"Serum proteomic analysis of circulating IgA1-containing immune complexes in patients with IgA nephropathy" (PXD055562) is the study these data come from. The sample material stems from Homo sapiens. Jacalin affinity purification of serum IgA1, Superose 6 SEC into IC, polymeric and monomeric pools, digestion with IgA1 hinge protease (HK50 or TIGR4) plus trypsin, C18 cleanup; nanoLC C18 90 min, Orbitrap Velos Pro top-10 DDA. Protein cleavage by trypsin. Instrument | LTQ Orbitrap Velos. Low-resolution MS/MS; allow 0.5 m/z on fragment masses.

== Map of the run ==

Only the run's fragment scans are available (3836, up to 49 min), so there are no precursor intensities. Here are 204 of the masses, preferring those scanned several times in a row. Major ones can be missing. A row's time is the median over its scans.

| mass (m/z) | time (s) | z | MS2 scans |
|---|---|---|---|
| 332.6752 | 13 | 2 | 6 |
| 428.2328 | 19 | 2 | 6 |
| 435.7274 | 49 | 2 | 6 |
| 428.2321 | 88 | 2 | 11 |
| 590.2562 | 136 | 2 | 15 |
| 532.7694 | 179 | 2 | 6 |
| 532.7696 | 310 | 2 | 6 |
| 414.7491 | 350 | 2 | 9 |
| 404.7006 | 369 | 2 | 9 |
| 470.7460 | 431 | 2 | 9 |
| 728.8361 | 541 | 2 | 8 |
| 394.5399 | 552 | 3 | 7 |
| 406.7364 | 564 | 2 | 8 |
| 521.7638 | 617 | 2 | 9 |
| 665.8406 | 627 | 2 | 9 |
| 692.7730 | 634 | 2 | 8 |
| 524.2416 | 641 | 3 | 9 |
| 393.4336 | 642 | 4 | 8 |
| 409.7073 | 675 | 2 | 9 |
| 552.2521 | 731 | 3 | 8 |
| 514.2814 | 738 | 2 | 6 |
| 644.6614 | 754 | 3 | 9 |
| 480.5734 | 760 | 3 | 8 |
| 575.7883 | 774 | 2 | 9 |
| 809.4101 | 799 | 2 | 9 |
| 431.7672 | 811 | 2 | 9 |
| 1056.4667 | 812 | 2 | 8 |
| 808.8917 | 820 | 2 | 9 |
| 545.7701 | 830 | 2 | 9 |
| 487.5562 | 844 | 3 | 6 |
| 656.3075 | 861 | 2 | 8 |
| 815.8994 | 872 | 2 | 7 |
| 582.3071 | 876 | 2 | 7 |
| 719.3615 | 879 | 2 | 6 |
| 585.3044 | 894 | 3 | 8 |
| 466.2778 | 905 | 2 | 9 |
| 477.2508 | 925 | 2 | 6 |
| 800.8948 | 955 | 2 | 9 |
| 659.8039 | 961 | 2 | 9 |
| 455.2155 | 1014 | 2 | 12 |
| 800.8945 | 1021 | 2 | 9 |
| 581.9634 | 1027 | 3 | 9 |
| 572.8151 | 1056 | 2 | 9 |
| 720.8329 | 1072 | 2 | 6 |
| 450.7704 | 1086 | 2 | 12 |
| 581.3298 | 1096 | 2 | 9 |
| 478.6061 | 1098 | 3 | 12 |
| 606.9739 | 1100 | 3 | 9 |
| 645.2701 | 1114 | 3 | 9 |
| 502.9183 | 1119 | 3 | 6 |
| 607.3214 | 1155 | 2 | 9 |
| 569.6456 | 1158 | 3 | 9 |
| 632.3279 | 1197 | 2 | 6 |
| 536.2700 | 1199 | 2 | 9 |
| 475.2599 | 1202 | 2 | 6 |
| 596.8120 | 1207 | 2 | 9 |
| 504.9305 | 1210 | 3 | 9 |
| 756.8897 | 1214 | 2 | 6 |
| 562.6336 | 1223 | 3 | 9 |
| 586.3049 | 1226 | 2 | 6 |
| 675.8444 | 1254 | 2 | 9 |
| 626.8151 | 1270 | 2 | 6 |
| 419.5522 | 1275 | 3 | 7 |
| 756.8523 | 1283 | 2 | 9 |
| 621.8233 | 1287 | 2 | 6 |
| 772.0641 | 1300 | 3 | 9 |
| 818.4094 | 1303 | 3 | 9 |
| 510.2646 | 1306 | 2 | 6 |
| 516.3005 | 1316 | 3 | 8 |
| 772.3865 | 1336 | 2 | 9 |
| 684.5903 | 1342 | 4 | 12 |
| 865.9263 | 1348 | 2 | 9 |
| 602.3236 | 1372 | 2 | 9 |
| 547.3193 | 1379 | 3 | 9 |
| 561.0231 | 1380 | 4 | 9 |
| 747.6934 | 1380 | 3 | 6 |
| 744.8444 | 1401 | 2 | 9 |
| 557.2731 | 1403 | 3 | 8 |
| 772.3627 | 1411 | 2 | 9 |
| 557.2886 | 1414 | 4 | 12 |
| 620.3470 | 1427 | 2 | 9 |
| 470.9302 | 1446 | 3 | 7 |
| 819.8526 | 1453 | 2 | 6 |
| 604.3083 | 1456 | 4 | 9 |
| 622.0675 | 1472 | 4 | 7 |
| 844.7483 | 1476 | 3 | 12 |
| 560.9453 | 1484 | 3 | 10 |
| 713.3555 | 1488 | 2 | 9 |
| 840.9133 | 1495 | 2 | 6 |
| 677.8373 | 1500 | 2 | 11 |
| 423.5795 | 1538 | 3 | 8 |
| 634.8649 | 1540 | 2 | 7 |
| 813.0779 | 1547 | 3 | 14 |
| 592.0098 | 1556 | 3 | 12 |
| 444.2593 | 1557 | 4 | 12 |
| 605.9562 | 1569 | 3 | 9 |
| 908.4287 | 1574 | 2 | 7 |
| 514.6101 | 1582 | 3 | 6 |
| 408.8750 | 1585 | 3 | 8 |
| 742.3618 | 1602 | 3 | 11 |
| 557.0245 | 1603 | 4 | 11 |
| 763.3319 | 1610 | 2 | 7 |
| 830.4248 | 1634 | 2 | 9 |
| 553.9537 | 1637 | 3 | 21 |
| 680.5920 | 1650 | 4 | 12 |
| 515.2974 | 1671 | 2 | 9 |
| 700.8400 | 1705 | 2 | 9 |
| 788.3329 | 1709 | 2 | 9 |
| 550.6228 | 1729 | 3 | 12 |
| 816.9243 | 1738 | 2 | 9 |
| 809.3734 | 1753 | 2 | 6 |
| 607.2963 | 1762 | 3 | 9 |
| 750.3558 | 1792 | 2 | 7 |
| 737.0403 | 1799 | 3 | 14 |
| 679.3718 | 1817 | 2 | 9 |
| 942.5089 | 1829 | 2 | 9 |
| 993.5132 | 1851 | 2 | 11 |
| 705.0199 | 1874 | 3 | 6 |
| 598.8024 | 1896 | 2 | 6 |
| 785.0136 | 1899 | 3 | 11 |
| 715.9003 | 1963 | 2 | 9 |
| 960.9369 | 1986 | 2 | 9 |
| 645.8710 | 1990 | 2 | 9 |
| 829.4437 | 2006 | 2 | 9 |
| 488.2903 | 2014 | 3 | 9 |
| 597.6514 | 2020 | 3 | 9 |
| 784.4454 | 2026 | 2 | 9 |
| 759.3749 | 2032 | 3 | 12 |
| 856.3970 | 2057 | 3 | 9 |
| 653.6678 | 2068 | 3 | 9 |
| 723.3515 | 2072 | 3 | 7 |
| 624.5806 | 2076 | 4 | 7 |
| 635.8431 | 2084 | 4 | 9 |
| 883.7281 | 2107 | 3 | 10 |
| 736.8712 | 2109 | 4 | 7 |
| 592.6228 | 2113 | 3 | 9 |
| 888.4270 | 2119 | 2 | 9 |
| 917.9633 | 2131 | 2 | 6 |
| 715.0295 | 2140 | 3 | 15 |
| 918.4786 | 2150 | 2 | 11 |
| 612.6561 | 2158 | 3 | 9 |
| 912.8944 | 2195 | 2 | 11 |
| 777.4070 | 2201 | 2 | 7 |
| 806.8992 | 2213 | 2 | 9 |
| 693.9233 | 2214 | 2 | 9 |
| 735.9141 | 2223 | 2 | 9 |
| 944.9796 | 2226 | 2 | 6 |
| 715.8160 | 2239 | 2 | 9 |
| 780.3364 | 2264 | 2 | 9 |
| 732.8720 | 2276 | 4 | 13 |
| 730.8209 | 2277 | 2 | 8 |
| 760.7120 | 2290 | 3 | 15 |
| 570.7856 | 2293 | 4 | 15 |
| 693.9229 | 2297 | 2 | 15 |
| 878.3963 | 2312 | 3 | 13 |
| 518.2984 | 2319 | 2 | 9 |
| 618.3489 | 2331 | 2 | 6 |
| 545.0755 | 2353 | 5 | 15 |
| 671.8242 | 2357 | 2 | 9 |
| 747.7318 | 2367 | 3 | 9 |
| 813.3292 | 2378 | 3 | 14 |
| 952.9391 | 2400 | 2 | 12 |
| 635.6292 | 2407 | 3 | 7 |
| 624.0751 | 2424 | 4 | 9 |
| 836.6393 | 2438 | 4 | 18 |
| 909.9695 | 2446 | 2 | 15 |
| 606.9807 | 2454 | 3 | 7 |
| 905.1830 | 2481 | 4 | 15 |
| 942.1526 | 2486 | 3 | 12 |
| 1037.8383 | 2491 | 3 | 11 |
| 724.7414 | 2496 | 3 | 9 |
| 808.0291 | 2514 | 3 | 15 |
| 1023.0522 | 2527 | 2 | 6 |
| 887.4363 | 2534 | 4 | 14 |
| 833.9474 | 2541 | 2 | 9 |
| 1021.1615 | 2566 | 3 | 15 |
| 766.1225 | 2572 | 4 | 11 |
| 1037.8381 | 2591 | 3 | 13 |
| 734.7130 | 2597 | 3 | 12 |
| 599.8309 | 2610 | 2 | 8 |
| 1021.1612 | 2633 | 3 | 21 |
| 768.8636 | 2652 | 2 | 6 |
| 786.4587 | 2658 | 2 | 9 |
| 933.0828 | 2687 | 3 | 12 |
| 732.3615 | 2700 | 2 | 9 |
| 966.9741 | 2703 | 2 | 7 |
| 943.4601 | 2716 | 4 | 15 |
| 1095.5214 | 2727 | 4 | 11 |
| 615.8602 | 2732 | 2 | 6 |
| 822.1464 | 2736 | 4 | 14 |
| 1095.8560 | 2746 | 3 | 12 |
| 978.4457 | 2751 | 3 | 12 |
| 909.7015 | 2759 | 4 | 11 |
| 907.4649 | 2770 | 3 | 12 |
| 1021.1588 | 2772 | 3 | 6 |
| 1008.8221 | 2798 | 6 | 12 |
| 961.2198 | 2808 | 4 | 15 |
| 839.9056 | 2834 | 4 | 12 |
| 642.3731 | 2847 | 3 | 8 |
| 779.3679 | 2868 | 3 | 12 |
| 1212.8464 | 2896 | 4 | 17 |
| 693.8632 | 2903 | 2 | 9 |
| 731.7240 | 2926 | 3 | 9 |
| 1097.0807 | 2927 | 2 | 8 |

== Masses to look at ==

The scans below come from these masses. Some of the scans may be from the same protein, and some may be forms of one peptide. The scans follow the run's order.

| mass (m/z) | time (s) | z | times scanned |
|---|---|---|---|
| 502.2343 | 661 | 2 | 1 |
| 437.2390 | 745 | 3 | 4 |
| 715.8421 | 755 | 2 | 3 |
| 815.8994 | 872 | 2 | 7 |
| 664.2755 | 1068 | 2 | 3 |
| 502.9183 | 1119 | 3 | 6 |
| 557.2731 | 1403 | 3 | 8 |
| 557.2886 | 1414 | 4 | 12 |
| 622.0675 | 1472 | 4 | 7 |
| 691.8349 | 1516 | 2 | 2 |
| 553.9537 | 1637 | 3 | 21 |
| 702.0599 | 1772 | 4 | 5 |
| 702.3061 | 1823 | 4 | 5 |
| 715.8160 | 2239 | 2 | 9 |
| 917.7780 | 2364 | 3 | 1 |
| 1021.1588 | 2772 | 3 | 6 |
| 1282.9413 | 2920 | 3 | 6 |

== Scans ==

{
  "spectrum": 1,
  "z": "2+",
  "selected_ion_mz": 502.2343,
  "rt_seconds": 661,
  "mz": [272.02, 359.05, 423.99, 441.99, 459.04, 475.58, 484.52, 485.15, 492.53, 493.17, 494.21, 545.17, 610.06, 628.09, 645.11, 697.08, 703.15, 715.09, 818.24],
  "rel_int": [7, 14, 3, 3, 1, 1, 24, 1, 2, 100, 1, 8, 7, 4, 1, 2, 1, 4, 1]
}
Candidate sequences: {"QGDGTWSPR": "99%"}
Matched peaks:
  272.02 y2
  359.05 y3
  441.99 b5-17
  459.04 b5
  493.17 parent-18^2+
  545.17 y4
  628.09 b6-17
  645.11 b6
  715.09 b7-17

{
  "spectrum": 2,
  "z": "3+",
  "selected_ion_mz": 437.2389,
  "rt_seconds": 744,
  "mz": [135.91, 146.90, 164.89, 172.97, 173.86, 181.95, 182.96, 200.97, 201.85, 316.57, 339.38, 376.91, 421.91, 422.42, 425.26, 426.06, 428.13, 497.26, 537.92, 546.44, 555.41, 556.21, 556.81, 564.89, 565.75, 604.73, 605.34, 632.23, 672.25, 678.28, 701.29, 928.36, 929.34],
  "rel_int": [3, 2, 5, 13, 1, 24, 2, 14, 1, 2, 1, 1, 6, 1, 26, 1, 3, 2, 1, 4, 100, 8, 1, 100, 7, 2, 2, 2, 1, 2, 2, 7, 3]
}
Candidate sequences: {"TVDKSTGKPTLY": "85%"}
Matched peaks:
  135.91 imm Y
  172.97 a2
  181.95 y1
  200.97 b2
  546.44 y10-18^2+
  555.41 y10^2+
  564.89 b11^2+
  604.73 y11^2+
  632.23 b6
  678.28 y6

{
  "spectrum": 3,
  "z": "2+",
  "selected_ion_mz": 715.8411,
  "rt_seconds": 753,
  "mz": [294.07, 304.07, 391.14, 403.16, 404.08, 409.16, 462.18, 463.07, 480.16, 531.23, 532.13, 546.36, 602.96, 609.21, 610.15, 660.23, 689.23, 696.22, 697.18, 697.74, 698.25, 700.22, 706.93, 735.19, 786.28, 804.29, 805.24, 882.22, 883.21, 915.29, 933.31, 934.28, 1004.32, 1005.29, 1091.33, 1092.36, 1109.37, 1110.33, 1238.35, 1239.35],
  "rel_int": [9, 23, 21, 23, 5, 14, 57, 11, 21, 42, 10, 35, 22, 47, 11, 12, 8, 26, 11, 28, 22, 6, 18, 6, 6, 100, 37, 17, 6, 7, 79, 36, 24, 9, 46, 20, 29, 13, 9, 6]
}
Candidate sequences: {"EPISAESGEQVER": "99%"}
Matched peaks:
  304.07 y2
  403.16 y3
  404.08 y3 iso1
  409.16 b4-18
  480.16 b5-18
  531.23 y4
  532.13 y4 iso1
  546.36 y10^2+
  602.96 y11^2+
  609.21 b6-18
  610.15 b6-18 iso1
  660.23 y5
  696.22 b7-18
  697.18 b7-18 iso1
  700.22 y6-17
  706.93 parent-18^2+
  786.28 y7-18
  804.29 y7
  805.24 y7 iso1
  882.22 b9-18
  883.21 b9-18 iso1
  915.29 y8-18
  933.31 y8
  934.28 y8 iso1
  1004.32 y9
  1005.29 y9 iso1
  1091.33 y10
  1092.36 y10 iso1
  1109.37 b11-18
  1110.33 b11-18 iso1

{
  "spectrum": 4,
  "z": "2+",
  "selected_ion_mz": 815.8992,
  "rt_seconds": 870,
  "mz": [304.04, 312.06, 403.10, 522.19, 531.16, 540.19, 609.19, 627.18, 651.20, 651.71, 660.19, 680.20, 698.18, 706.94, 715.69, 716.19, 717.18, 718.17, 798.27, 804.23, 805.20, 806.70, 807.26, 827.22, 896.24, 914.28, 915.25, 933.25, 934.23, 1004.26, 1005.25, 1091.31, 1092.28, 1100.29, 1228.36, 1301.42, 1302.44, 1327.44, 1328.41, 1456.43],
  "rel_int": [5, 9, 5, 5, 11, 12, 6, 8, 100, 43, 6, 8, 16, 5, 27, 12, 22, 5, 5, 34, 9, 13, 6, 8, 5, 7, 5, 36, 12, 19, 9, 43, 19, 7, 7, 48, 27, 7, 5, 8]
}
Compared with scan 3, this peptide measures about 200.12 Da heavier. Shared peaks include scan 3's y2, y3, y4, y5, y7, y8, y9 and y10.
Candidate sequences: {"VTEPISAESGEQVER": "99%"}
Matched peaks:
  304.04 y2
  312.06 b3-18
  403.10 y3
  522.19 b5-18
  531.16 y4
  540.19 b5
  609.19 b6-18
  627.18 b6
  651.20 y12^2+
  660.19 y5
  680.20 b7-18
  698.18 b7
  715.69 y13^2+
  717.18 y6
  718.17 y6 iso1
  804.23 y7
  805.20 y7 iso1
  806.70 parent-18^2+
  827.22 b8
  896.24 b9-18
  914.28 b9
  933.25 y8
  934.23 y8 iso1
  1004.26 y9
  1005.25 y9 iso1
  1091.31 y10
  1092.28 y10 iso1
  1100.29 b11
  1228.36 b12
  1301.42 y12
  1302.44 y12 iso1
  1327.44 b13
  1328.41 b13 iso1
  1456.43 b14

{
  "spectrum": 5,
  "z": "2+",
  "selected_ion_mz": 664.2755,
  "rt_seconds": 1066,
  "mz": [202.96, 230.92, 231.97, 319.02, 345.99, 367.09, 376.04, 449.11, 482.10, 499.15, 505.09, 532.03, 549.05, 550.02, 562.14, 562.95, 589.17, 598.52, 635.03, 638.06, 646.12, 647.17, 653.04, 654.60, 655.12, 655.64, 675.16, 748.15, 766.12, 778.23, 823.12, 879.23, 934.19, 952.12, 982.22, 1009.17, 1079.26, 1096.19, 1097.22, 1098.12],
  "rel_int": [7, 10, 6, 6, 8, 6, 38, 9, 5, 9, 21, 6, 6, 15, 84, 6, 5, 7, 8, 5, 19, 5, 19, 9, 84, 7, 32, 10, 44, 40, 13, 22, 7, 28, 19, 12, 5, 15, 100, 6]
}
Candidate sequences: {"MVDCTCLGEGSGR": "99%"}
Matched peaks:
  202.96 a2
  230.92 b2
  231.97 y2
  319.02 y3
  345.99 b3
  376.04 y4
  449.11 b4
  505.09 y5
  532.03 b5-18
  549.05 y11^2+
  550.02 b5
  562.14 y6
  562.95 y6 iso1
  598.52 y12^2+
  635.03 b6-18
  653.04 b6
  655.12 parent-18^2+
  675.16 y7
  748.15 b7-18
  766.12 b7
  778.23 y8
  823.12 b8
  879.23 y9
  934.19 b9-18
  952.12 b9
  982.22 y10
  1009.17 b10
  1096.19 b11
  1097.22 y11
  1098.12 y11 iso1

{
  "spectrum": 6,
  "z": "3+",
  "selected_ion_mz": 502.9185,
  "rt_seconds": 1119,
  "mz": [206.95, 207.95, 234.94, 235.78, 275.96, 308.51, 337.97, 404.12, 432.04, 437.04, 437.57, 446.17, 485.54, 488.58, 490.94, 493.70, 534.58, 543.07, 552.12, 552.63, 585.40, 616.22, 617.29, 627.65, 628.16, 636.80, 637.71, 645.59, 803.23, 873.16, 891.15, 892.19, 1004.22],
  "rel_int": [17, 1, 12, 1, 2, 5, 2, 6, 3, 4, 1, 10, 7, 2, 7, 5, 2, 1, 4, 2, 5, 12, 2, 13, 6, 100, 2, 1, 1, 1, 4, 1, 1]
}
Candidate sequences: {"SFCTDHTVLVQTR": "99%"}
Matched peaks:
  206.95 a2
  234.94 b2
  308.51 y5^2+
  337.97 b3
  404.12 y3
  437.04 b8-18^2+
  446.17 b8^2+
  493.70 b9-18^2+
  552.12 b10^2+
  585.40 y10^2+
  616.22 y5
  617.29 y5 iso1
  627.65 y11-18^2+
  636.80 y11^2+
  891.15 b8
  892.19 b8 iso1

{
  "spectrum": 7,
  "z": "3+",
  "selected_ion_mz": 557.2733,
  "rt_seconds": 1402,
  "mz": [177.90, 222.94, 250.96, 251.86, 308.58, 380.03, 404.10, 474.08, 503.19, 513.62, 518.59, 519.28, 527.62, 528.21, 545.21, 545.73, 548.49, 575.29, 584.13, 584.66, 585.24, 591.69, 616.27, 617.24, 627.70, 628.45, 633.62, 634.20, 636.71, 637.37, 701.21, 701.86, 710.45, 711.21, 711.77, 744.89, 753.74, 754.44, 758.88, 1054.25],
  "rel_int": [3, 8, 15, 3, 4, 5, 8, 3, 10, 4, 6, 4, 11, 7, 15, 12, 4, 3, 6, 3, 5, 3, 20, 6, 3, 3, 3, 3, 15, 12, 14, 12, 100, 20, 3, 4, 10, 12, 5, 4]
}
Against scan 6, the neutral mass is about 163.06 Da heavier. The peaks in common include scan 6's y3, y5, y5^2+ and y11^2+. Moved by the same mass, divided by the ion's charge: that scan's b8 to 1054.25 (b9 here), b8^2+ to 527.62 (b9^2+ here), b10^2+ to 633.62 (b11^2+ here).
Candidate sequences: {"YSFCTDHTVLVQTR": "99%"}
Matched peaks:
  222.94 a2
  250.96 b2
  308.58 y5^2+
  380.03 b3-18
  404.10 y3
  474.08 y12^3+
  503.19 y4
  518.59 b9-18^2+
  527.62 b9^2+
  575.29 b10-18^2+
  616.27 y5
  617.24 y5 iso1
  627.70 y11-18^2+
  633.62 b11^2+
  636.71 y11^2+
  701.21 y12-18^2+
  710.45 y12^2+
  744.89 y13-18^2+
  753.74 y13^2+
  1054.25 b9

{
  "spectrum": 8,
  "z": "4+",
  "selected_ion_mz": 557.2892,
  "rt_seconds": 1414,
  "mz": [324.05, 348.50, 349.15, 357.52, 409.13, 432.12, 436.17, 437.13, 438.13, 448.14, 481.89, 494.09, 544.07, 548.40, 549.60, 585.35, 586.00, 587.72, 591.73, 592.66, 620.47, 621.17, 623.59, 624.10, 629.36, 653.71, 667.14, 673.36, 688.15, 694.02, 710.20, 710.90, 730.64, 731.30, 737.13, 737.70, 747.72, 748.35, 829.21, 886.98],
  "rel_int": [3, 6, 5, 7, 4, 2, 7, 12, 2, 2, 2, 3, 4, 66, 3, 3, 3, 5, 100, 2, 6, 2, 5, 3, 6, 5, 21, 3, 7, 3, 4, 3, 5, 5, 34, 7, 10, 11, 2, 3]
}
Candidate sequences: {"QVLLPSKDVMQGTDEHVVCK": "99%"}
Matched peaks:
  349.15 y3
  437.13 b4-17
  438.13 b4-17 iso1
  585.35 y5
  591.73 y16^3+
  667.14 y18^3+
  673.36 y12^2+
  747.72 b14-18^2+
  886.98 y16^2+

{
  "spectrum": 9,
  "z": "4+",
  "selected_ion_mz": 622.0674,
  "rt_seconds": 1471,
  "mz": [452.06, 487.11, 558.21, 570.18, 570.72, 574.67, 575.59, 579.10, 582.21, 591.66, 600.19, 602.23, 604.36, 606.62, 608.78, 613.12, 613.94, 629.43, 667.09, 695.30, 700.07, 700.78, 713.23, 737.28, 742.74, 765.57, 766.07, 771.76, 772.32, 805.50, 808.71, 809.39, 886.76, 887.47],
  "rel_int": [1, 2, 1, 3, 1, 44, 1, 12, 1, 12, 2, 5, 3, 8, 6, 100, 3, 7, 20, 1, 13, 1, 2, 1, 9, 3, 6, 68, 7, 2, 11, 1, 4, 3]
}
Candidate sequences: {"ATSQVLLPSKDVMQGTDEHVVCK": "90%"}
Matched peaks:
  487.11 b5
  591.66 y16^3+
  600.19 b6
  667.09 y18^3+
  700.07 y19^3+
  742.74 y20^3+
  771.76 y21^3+

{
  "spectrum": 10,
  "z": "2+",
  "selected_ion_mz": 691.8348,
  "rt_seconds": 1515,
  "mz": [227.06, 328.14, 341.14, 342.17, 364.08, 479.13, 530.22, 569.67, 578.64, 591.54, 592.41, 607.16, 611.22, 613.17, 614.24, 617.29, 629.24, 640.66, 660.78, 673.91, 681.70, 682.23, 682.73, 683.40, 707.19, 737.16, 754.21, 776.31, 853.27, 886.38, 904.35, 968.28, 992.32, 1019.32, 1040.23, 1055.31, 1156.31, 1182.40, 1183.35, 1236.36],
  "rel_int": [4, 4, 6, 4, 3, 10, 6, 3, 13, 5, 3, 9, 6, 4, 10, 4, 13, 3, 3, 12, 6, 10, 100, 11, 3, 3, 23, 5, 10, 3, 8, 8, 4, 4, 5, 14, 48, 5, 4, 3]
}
Candidate sequences: {"ILTSDVFQDCNK": "99%"}
Matched peaks:
  227.06 b2
  328.14 b3
  364.08 y3
  479.13 y4
  530.22 b5
  569.67 y10-18^2+
  578.64 y10^2+
  607.16 y5
  611.22 b6-18
  629.24 b6
  682.73 parent-18^2+
  737.16 y6-17
  754.21 y6
  776.31 b7
  853.27 y7
  886.38 b8-18
  904.35 b8
  968.28 y8
  1019.32 b9
  1055.31 y9
  1156.31 y10
  1236.36 b11

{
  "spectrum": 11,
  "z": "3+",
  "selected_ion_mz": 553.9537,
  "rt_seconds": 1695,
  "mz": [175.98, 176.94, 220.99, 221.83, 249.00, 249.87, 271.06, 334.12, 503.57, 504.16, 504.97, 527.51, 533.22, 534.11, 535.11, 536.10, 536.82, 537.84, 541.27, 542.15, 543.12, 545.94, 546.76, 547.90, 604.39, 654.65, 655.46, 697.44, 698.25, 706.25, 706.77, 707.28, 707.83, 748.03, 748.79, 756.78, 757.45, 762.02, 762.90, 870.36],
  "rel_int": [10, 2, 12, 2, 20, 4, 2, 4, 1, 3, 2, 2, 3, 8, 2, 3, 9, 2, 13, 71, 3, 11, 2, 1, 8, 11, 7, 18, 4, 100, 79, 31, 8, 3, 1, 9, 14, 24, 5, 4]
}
Candidate sequences: {"FTCTVTHTDLPSPLK": "99%"}
Matched peaks:
  220.99 a2
  249.00 b2
  334.12 b3-18
  534.11 b5-18
  535.11 b5-18 iso1
  541.27 y5
  545.94 y10-18^2+
  604.39 y11^2+
  654.65 y12^2+
  697.44 y13-18^2+
  706.25 y13^2+
  756.78 y14^2+
  757.45 b14^2+
  870.36 y8

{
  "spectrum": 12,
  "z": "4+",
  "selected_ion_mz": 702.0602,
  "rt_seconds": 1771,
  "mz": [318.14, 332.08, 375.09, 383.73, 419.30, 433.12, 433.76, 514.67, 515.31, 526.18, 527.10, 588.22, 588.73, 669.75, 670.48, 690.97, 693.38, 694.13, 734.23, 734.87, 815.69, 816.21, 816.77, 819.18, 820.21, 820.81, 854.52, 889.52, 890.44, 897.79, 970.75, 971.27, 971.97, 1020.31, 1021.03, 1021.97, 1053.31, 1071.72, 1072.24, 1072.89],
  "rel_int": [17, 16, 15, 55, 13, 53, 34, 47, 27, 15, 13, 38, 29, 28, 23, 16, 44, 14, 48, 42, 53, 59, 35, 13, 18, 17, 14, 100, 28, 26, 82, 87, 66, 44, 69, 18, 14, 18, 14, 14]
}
Candidate sequences: {"SRPANHCVYFYGDEISFSCHETSR": "90%"}
Matched peaks:
  332.08 b6^2+
  383.73 b7^2+
  433.12 b8^2+
  514.67 b9^2+
  526.18 b5
  588.22 b10^2+
  669.75 b11^2+
  734.23 y13^2+
  816.21 y14^2+
  819.18 y7
  820.21 b14^2+
  889.52 y15^2+
  971.27 y16^2+
  1020.31 y17^2+
  1053.31 y9
  1072.24 y18^2+

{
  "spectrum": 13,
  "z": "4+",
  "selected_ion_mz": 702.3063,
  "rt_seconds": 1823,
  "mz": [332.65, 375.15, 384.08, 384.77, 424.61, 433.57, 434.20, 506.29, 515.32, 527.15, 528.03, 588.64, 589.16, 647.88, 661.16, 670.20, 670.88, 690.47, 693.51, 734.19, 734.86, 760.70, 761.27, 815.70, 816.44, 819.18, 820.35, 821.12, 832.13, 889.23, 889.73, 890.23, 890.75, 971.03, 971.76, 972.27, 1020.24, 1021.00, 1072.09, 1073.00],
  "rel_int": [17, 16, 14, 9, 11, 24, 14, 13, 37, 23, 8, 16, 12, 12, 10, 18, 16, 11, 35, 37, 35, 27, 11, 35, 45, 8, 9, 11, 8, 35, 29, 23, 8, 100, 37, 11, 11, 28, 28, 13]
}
Against scan 12, this peptide measures about 0.98 Da heavier. Recurring here: that scan's y7, y13^2+, y15^2+, y16^2+ and y18^2+.
Candidate sequences: {"SRPAN[Deamidated]HCVYFYGDEISFSCHETSR": "80%"}
Matched peaks:
  332.65 b6^2+
  515.32 b9^2+
  527.15 b5 or y9^2+
  647.88 y16^3+
  734.19 y13^2+
  815.70 y14^2+ or b21^3+
  819.18 y7
  821.12 b14^2+
  889.23 y15^2+
  971.03 y16^2+
  1072.09 y18^2+

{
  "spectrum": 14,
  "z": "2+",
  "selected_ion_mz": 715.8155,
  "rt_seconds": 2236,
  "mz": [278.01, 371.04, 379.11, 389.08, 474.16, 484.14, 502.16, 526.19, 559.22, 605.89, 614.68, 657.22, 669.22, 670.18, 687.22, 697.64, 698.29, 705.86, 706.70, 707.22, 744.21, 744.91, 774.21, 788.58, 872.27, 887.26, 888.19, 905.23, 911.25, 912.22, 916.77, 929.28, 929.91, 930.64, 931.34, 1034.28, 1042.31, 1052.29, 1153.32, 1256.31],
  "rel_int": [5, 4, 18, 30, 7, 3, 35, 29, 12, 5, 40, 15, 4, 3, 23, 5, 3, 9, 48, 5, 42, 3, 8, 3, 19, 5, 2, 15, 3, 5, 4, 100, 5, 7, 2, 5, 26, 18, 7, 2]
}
Candidate sequences: {"SDWLGQSMFTCR": "99%"}
Matched peaks:
  278.01 y2
  371.04 b3-18
  379.11 y3
  389.08 b3
  474.16 a4
  484.14 b4-18
  502.16 b4
  526.19 y4
  559.22 b5
  614.68 y10^2+
  657.22 y5
  669.22 b6-18
  687.22 b6
  706.70 parent-18^2+
  744.21 y6
  774.21 b7
  872.27 y7
  887.26 b8-18
  905.23 b8
  911.25 y8-18
  912.22 y8-17
  929.28 y8
  1034.28 b9-18
  1042.31 y9
  1052.29 b9
  1153.32 b10
  1256.31 b11

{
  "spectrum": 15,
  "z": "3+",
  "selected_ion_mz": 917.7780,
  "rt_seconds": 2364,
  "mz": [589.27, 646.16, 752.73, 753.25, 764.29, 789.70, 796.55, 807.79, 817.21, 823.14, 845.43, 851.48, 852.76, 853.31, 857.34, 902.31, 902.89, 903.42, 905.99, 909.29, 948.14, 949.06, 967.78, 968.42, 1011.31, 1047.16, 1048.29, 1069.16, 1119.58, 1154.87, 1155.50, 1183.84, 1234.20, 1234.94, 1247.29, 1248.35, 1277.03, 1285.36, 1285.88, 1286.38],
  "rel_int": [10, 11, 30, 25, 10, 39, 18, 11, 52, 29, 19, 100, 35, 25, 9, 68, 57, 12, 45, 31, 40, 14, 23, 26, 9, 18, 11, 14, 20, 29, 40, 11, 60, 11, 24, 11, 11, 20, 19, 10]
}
Candidate sequences: {"TVDKSTGKPTLYNVSLVMSDTAGTCY": "99%"}
Matched peaks:
  646.16 b12^2+
  752.73 b14^2+
  796.55 b15^2+
  817.21 b8 or y8
  823.14 b24^3+
  852.76 b16^2+
  902.31 b17^2+
  948.14 y9
  949.06 y9 iso1
  968.42 b18^2+
  1011.31 b19^2+
  1047.16 y10
  1048.29 y10 iso1
  1069.16 b20^2+
  1119.58 b21^2+
  1155.50 b22^2+
  1183.84 b23^2+
  1234.20 b24^2+
  1247.29 y12
  1248.35 y12 iso1
  1285.36 b25^2+

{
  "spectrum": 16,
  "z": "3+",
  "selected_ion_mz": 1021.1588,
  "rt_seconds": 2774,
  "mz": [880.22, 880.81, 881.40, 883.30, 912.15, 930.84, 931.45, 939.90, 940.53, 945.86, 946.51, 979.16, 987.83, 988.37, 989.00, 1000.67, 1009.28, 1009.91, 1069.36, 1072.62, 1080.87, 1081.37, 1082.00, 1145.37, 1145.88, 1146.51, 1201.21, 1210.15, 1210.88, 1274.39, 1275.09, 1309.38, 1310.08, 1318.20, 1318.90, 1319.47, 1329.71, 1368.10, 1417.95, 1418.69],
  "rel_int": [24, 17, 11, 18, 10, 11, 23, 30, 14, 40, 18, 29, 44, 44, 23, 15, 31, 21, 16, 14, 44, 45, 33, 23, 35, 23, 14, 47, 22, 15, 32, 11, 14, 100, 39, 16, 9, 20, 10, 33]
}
Candidate sequences: {"ILTVSEEEWNTGETYTCVVAHEALPNR": "90%"}
Matched peaks:
  880.81 y16^2+
  930.84 y17^2+
  945.86 y25^3+
  979.16 b17^2+ or y18-18^2+
  987.83 y18^2+
  1081.37 y19^2+
  1145.88 y20^2+
  1210.15 y21^2+
  1318.20 y23^2+
  1329.71 b24-18^2+
  1368.10 y24^2+

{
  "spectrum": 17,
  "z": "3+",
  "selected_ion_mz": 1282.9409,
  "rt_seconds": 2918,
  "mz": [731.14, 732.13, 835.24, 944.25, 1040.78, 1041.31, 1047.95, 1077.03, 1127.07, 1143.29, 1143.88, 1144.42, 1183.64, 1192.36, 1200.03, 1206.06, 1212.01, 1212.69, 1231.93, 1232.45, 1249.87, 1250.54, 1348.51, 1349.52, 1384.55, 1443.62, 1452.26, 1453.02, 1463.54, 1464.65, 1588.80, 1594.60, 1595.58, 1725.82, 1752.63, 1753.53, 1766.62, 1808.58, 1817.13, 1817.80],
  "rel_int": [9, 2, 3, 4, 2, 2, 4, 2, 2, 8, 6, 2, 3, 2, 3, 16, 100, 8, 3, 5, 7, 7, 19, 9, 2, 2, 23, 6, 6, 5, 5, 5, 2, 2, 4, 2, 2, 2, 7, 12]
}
Candidate sequences: {"NVPSGTDTGDPQSKPLGDWAAGTMDPESSIFIEDAIK": "90%"}
Matched peaks:
  835.24 y7
  944.25 b10
  1041.31 b11
  1047.95 b21^2+
  1206.06 y35-18^3+ or y35-17^3+
  1212.01 y35^3+
  1232.45 y23^2+
  1249.87 b25^2+
  1348.51 y12
  1349.52 y12 iso1
  1384.55 b14
  1452.26 y27^2+
  1588.80 y30^2+
  1752.63 y16
  1753.53 y16 iso1
  1766.62 b18
  1817.80 y35^2+

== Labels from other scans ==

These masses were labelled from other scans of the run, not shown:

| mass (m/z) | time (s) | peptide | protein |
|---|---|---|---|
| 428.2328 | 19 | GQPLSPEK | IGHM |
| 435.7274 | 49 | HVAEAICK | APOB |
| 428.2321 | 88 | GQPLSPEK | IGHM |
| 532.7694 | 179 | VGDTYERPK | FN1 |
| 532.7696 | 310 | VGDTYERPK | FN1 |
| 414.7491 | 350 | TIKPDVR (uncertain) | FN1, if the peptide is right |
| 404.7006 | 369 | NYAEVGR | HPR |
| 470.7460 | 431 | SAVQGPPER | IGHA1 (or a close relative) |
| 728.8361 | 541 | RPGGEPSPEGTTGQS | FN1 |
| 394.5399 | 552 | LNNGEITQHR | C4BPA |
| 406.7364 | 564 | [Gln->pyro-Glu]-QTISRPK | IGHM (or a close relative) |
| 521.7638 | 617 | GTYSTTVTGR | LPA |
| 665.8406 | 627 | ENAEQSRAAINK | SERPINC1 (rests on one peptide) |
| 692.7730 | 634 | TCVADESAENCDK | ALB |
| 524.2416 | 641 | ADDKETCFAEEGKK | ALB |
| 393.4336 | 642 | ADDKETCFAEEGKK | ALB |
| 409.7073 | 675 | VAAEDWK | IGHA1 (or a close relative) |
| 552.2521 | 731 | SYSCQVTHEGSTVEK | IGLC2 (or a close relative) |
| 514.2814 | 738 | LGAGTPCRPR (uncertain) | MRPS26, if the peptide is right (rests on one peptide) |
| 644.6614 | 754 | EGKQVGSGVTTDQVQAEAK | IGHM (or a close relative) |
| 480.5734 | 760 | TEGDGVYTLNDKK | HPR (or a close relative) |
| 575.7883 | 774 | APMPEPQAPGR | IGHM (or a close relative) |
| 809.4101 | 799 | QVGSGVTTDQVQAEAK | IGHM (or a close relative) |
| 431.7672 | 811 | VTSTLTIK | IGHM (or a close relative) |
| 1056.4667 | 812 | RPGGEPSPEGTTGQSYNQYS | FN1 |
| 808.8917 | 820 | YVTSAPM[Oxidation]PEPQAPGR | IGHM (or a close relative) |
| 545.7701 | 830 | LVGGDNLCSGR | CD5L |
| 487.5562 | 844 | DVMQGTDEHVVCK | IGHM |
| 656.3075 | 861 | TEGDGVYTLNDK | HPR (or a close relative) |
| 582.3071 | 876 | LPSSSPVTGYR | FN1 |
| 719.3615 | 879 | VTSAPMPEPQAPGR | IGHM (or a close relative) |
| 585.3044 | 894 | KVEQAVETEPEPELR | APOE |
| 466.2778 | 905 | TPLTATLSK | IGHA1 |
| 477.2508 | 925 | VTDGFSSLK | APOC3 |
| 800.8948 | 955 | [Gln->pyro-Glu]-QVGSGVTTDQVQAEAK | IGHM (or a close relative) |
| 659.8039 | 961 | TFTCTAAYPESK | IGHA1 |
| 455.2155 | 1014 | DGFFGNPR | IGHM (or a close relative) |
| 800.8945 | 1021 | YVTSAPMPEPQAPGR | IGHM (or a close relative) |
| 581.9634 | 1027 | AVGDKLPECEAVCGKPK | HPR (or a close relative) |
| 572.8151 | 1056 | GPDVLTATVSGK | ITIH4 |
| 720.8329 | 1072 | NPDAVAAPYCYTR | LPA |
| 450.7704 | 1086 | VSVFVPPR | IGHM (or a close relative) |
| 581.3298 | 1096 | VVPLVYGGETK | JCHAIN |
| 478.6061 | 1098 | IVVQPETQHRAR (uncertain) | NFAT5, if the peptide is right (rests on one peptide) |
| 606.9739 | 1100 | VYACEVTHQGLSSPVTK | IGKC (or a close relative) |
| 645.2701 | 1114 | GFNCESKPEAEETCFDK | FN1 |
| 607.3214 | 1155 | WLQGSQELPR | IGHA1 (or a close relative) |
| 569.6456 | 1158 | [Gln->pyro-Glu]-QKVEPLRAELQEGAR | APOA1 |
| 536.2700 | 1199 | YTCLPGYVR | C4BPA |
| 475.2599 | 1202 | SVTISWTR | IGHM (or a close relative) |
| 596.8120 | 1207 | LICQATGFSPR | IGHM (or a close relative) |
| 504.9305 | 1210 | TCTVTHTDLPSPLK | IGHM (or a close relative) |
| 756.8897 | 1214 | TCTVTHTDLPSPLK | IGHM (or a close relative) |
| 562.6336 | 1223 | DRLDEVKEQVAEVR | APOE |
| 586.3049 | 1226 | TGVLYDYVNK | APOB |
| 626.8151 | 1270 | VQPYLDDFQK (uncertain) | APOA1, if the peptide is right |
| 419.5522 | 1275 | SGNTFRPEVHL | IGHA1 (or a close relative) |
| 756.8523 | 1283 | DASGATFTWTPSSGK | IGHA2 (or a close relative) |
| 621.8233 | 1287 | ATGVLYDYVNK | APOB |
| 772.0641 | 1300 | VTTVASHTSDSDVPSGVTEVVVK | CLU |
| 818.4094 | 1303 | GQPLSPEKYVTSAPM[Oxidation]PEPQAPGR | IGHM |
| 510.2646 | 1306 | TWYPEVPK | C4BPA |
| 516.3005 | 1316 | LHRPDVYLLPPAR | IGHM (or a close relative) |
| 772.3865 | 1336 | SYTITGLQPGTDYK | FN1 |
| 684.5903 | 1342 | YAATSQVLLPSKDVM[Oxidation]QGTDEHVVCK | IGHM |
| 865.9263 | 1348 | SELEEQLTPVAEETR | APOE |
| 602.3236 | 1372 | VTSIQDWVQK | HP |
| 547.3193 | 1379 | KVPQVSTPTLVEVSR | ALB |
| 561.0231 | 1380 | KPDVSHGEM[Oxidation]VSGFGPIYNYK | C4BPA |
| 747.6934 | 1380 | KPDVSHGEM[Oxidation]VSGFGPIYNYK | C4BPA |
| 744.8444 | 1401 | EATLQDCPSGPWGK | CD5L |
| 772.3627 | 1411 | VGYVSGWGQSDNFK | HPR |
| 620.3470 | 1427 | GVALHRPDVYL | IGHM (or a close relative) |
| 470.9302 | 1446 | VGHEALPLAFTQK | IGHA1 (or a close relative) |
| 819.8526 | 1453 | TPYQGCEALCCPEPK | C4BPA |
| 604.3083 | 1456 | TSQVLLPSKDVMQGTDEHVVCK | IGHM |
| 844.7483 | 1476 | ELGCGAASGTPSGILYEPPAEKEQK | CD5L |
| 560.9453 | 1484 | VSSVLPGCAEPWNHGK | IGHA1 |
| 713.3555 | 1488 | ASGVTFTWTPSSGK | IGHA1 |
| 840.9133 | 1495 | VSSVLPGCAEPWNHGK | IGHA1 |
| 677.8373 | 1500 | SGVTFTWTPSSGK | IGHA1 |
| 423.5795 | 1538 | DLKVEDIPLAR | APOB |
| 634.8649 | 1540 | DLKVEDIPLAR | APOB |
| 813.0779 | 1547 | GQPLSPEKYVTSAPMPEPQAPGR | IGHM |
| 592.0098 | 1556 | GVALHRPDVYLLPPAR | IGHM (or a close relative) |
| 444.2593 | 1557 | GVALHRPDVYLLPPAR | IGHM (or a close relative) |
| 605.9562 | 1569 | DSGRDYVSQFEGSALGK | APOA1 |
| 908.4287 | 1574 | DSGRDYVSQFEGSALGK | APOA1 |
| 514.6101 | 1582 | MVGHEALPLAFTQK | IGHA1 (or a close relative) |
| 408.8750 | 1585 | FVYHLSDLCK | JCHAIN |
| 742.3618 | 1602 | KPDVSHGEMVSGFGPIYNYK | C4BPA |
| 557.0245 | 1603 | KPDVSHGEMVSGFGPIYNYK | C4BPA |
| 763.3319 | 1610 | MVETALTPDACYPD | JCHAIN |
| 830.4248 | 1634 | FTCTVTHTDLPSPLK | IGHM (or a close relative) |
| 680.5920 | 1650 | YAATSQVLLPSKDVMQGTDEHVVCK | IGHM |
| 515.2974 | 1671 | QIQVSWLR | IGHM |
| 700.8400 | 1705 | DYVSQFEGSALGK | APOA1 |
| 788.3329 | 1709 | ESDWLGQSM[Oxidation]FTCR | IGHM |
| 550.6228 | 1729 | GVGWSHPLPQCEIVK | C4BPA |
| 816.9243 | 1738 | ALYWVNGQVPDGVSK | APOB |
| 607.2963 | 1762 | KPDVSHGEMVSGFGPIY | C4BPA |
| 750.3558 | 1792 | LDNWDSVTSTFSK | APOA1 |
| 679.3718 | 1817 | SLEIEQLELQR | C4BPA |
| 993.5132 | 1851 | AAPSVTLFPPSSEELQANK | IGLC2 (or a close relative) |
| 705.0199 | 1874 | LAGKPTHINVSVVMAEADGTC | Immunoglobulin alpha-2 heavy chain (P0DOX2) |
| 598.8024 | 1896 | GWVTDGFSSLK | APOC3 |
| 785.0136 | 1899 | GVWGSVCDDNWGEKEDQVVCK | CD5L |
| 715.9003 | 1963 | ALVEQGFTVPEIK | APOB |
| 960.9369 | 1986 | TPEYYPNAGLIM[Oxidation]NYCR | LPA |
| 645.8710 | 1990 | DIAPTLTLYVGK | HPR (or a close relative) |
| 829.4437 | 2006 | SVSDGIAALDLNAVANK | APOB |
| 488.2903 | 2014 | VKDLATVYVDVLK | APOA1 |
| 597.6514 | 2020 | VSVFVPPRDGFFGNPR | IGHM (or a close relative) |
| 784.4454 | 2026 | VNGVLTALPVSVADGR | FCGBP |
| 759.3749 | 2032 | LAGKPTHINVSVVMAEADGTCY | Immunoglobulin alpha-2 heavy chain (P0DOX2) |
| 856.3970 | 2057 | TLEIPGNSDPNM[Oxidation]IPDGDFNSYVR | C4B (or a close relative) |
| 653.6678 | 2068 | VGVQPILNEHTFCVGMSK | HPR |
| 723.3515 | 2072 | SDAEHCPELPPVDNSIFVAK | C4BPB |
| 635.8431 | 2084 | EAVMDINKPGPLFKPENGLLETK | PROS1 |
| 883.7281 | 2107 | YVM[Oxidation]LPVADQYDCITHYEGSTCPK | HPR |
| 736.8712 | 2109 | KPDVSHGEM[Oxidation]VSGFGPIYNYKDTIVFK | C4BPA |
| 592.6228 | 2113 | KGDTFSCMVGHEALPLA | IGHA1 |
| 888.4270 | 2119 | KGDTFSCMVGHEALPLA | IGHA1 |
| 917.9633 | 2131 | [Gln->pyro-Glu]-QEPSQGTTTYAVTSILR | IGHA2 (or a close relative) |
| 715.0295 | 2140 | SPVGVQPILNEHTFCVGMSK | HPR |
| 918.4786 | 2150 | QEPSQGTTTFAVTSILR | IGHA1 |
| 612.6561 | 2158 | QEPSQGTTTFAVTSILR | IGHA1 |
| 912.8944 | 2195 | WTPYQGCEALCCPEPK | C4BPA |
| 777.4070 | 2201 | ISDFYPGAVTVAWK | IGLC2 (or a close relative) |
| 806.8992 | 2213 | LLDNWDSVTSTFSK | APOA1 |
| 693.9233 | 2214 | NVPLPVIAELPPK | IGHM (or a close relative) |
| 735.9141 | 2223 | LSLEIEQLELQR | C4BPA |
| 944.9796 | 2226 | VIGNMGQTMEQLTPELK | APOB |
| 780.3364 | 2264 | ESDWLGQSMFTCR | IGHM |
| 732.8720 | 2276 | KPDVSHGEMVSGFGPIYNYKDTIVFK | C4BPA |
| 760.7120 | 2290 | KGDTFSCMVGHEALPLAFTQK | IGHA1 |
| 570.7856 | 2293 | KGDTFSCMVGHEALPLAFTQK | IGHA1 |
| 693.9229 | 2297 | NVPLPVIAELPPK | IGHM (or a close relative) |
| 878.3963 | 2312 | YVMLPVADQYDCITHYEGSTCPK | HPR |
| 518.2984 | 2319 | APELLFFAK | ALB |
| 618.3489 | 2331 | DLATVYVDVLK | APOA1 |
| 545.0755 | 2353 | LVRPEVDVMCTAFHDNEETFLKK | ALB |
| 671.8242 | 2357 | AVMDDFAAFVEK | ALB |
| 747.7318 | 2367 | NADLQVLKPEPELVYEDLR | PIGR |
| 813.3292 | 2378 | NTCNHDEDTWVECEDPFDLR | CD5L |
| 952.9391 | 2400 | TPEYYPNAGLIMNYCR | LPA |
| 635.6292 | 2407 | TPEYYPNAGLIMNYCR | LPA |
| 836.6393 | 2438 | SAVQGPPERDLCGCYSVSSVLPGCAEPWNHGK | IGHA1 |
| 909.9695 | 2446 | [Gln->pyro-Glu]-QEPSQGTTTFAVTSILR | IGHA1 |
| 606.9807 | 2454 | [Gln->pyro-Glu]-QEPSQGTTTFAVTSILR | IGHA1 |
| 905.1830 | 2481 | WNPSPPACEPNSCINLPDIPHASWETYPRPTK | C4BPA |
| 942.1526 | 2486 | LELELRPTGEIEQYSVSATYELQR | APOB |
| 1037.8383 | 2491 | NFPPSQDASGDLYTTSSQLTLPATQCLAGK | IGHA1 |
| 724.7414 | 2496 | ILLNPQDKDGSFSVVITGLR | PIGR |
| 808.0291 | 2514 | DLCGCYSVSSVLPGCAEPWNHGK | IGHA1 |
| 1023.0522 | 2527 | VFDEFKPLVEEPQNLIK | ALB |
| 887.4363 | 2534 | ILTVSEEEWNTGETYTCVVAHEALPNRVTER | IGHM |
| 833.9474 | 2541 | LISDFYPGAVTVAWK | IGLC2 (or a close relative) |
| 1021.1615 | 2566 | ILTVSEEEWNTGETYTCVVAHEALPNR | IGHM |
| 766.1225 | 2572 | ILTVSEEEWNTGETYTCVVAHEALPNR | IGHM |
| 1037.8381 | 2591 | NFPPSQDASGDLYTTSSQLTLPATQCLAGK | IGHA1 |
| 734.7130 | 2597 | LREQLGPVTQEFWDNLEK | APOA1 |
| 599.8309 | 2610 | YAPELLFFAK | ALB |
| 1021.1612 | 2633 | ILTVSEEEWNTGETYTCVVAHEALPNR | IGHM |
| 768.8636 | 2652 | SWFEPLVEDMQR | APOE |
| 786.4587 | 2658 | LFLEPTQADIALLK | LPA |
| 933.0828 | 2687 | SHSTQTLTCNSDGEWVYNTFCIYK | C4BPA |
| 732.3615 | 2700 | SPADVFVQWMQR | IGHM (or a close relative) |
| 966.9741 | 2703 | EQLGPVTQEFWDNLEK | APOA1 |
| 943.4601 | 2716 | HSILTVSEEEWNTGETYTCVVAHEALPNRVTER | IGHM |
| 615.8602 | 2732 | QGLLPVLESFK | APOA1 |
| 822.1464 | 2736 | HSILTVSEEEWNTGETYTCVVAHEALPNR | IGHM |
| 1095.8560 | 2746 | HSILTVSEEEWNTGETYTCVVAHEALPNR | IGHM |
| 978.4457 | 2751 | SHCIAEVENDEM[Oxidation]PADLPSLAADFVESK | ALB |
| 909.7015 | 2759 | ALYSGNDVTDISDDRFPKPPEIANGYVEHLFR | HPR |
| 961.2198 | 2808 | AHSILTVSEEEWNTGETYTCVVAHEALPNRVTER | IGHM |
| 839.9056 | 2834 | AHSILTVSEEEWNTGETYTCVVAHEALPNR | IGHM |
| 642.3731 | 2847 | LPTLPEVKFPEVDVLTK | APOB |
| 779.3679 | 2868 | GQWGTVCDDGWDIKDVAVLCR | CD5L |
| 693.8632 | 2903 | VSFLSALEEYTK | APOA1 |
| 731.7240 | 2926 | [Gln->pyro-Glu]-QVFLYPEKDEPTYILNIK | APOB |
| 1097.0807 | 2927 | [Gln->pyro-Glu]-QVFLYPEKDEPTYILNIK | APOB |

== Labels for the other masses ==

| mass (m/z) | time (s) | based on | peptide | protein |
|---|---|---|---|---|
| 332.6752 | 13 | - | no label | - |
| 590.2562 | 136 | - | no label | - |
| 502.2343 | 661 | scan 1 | QGDGTWSPR | C4BPA |
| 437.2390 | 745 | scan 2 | TVDKSTGKPTLY | Immunoglobulin mu heavy chain (P0DOX6) |
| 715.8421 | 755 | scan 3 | EPISAESGEQVER | APOL1 |
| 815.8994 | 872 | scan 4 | VTEPISAESGEQVER | APOL1 |
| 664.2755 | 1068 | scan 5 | MVDCTCLGEGSGR | FN1 |
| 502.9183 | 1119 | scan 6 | SFCTDHTVLVQTR | FN1 |
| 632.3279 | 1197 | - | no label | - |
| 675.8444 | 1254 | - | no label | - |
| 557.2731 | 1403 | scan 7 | YSFCTDHTVLVQTR | FN1 |
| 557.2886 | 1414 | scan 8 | QVLLPSKDVMQGTDEHVVCK | IGHM |
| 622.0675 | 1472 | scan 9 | ATSQVLLPSKDVMQGTDEHVVCK | IGHM |
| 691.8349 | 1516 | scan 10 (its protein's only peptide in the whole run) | ILTSDVFQDCNK | VWF (rests on one peptide) |
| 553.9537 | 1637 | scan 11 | FTCTVTHTDLPSPLK | IGHM (or a close relative) |
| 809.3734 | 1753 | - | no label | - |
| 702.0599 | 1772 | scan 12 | SRPANHCVYFYGDEISFSCHETSR | C4BPA |
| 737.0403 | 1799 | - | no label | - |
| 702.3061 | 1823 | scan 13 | SRPAN[Deamidated]HCVYFYGDEISFSCHETSR (uncertain) | C4BPA, if the peptide is right |
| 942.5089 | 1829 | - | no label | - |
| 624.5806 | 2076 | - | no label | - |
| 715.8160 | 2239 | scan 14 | SDWLGQSMFTCR | IGHM |
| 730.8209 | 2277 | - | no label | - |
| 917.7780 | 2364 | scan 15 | TVDKSTGKPTLYNVSLVMSDTAGTCY | Immunoglobulin mu heavy chain (P0DOX6) |
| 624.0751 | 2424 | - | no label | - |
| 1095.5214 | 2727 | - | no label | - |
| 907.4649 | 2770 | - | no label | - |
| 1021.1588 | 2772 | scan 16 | ILTVSEEEWNTGETYTCVVAHEALPNR | IGHM |
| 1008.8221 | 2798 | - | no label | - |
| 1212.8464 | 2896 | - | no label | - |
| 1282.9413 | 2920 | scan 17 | NVPSGTDTGDPQSKPLGDWAAGTMDPESSIFIEDAIK | APOL1 |

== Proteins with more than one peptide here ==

- Scans 1 and 12: 2 peptides of C4b-binding protein alpha chain (C4BPA, P04003). These scans cover residues 381-404 and 410-418 of its 597 residues. Scan 13 may belong here too.
- Scans 2 and 15: 2 peptides of Immunoglobulin mu heavy chain (P0DOX6). These scans cover residues 551-576 of its 576 residues.
- Scans 3, 4 and 17: 3 peptides of Apolipoprotein L1 (APOL1, O14791). These scans cover residues 37-73 and 306-320 of its 398 residues.
- Scans 5, 6 and 7: 3 peptides of Fibronectin (FN1, P02751). These scans cover residues 210-222 and 398-411 of its 2477 residues.
- Scans 8, 9, 11, 14 and 16: 5 peptides of Immunoglobulin heavy constant mu (IGHM, P01871). These scans cover residues 67-89, 187-198, 301-315 and 397-423 of its 474 residues. 1 of the peptides could also come from a close relative.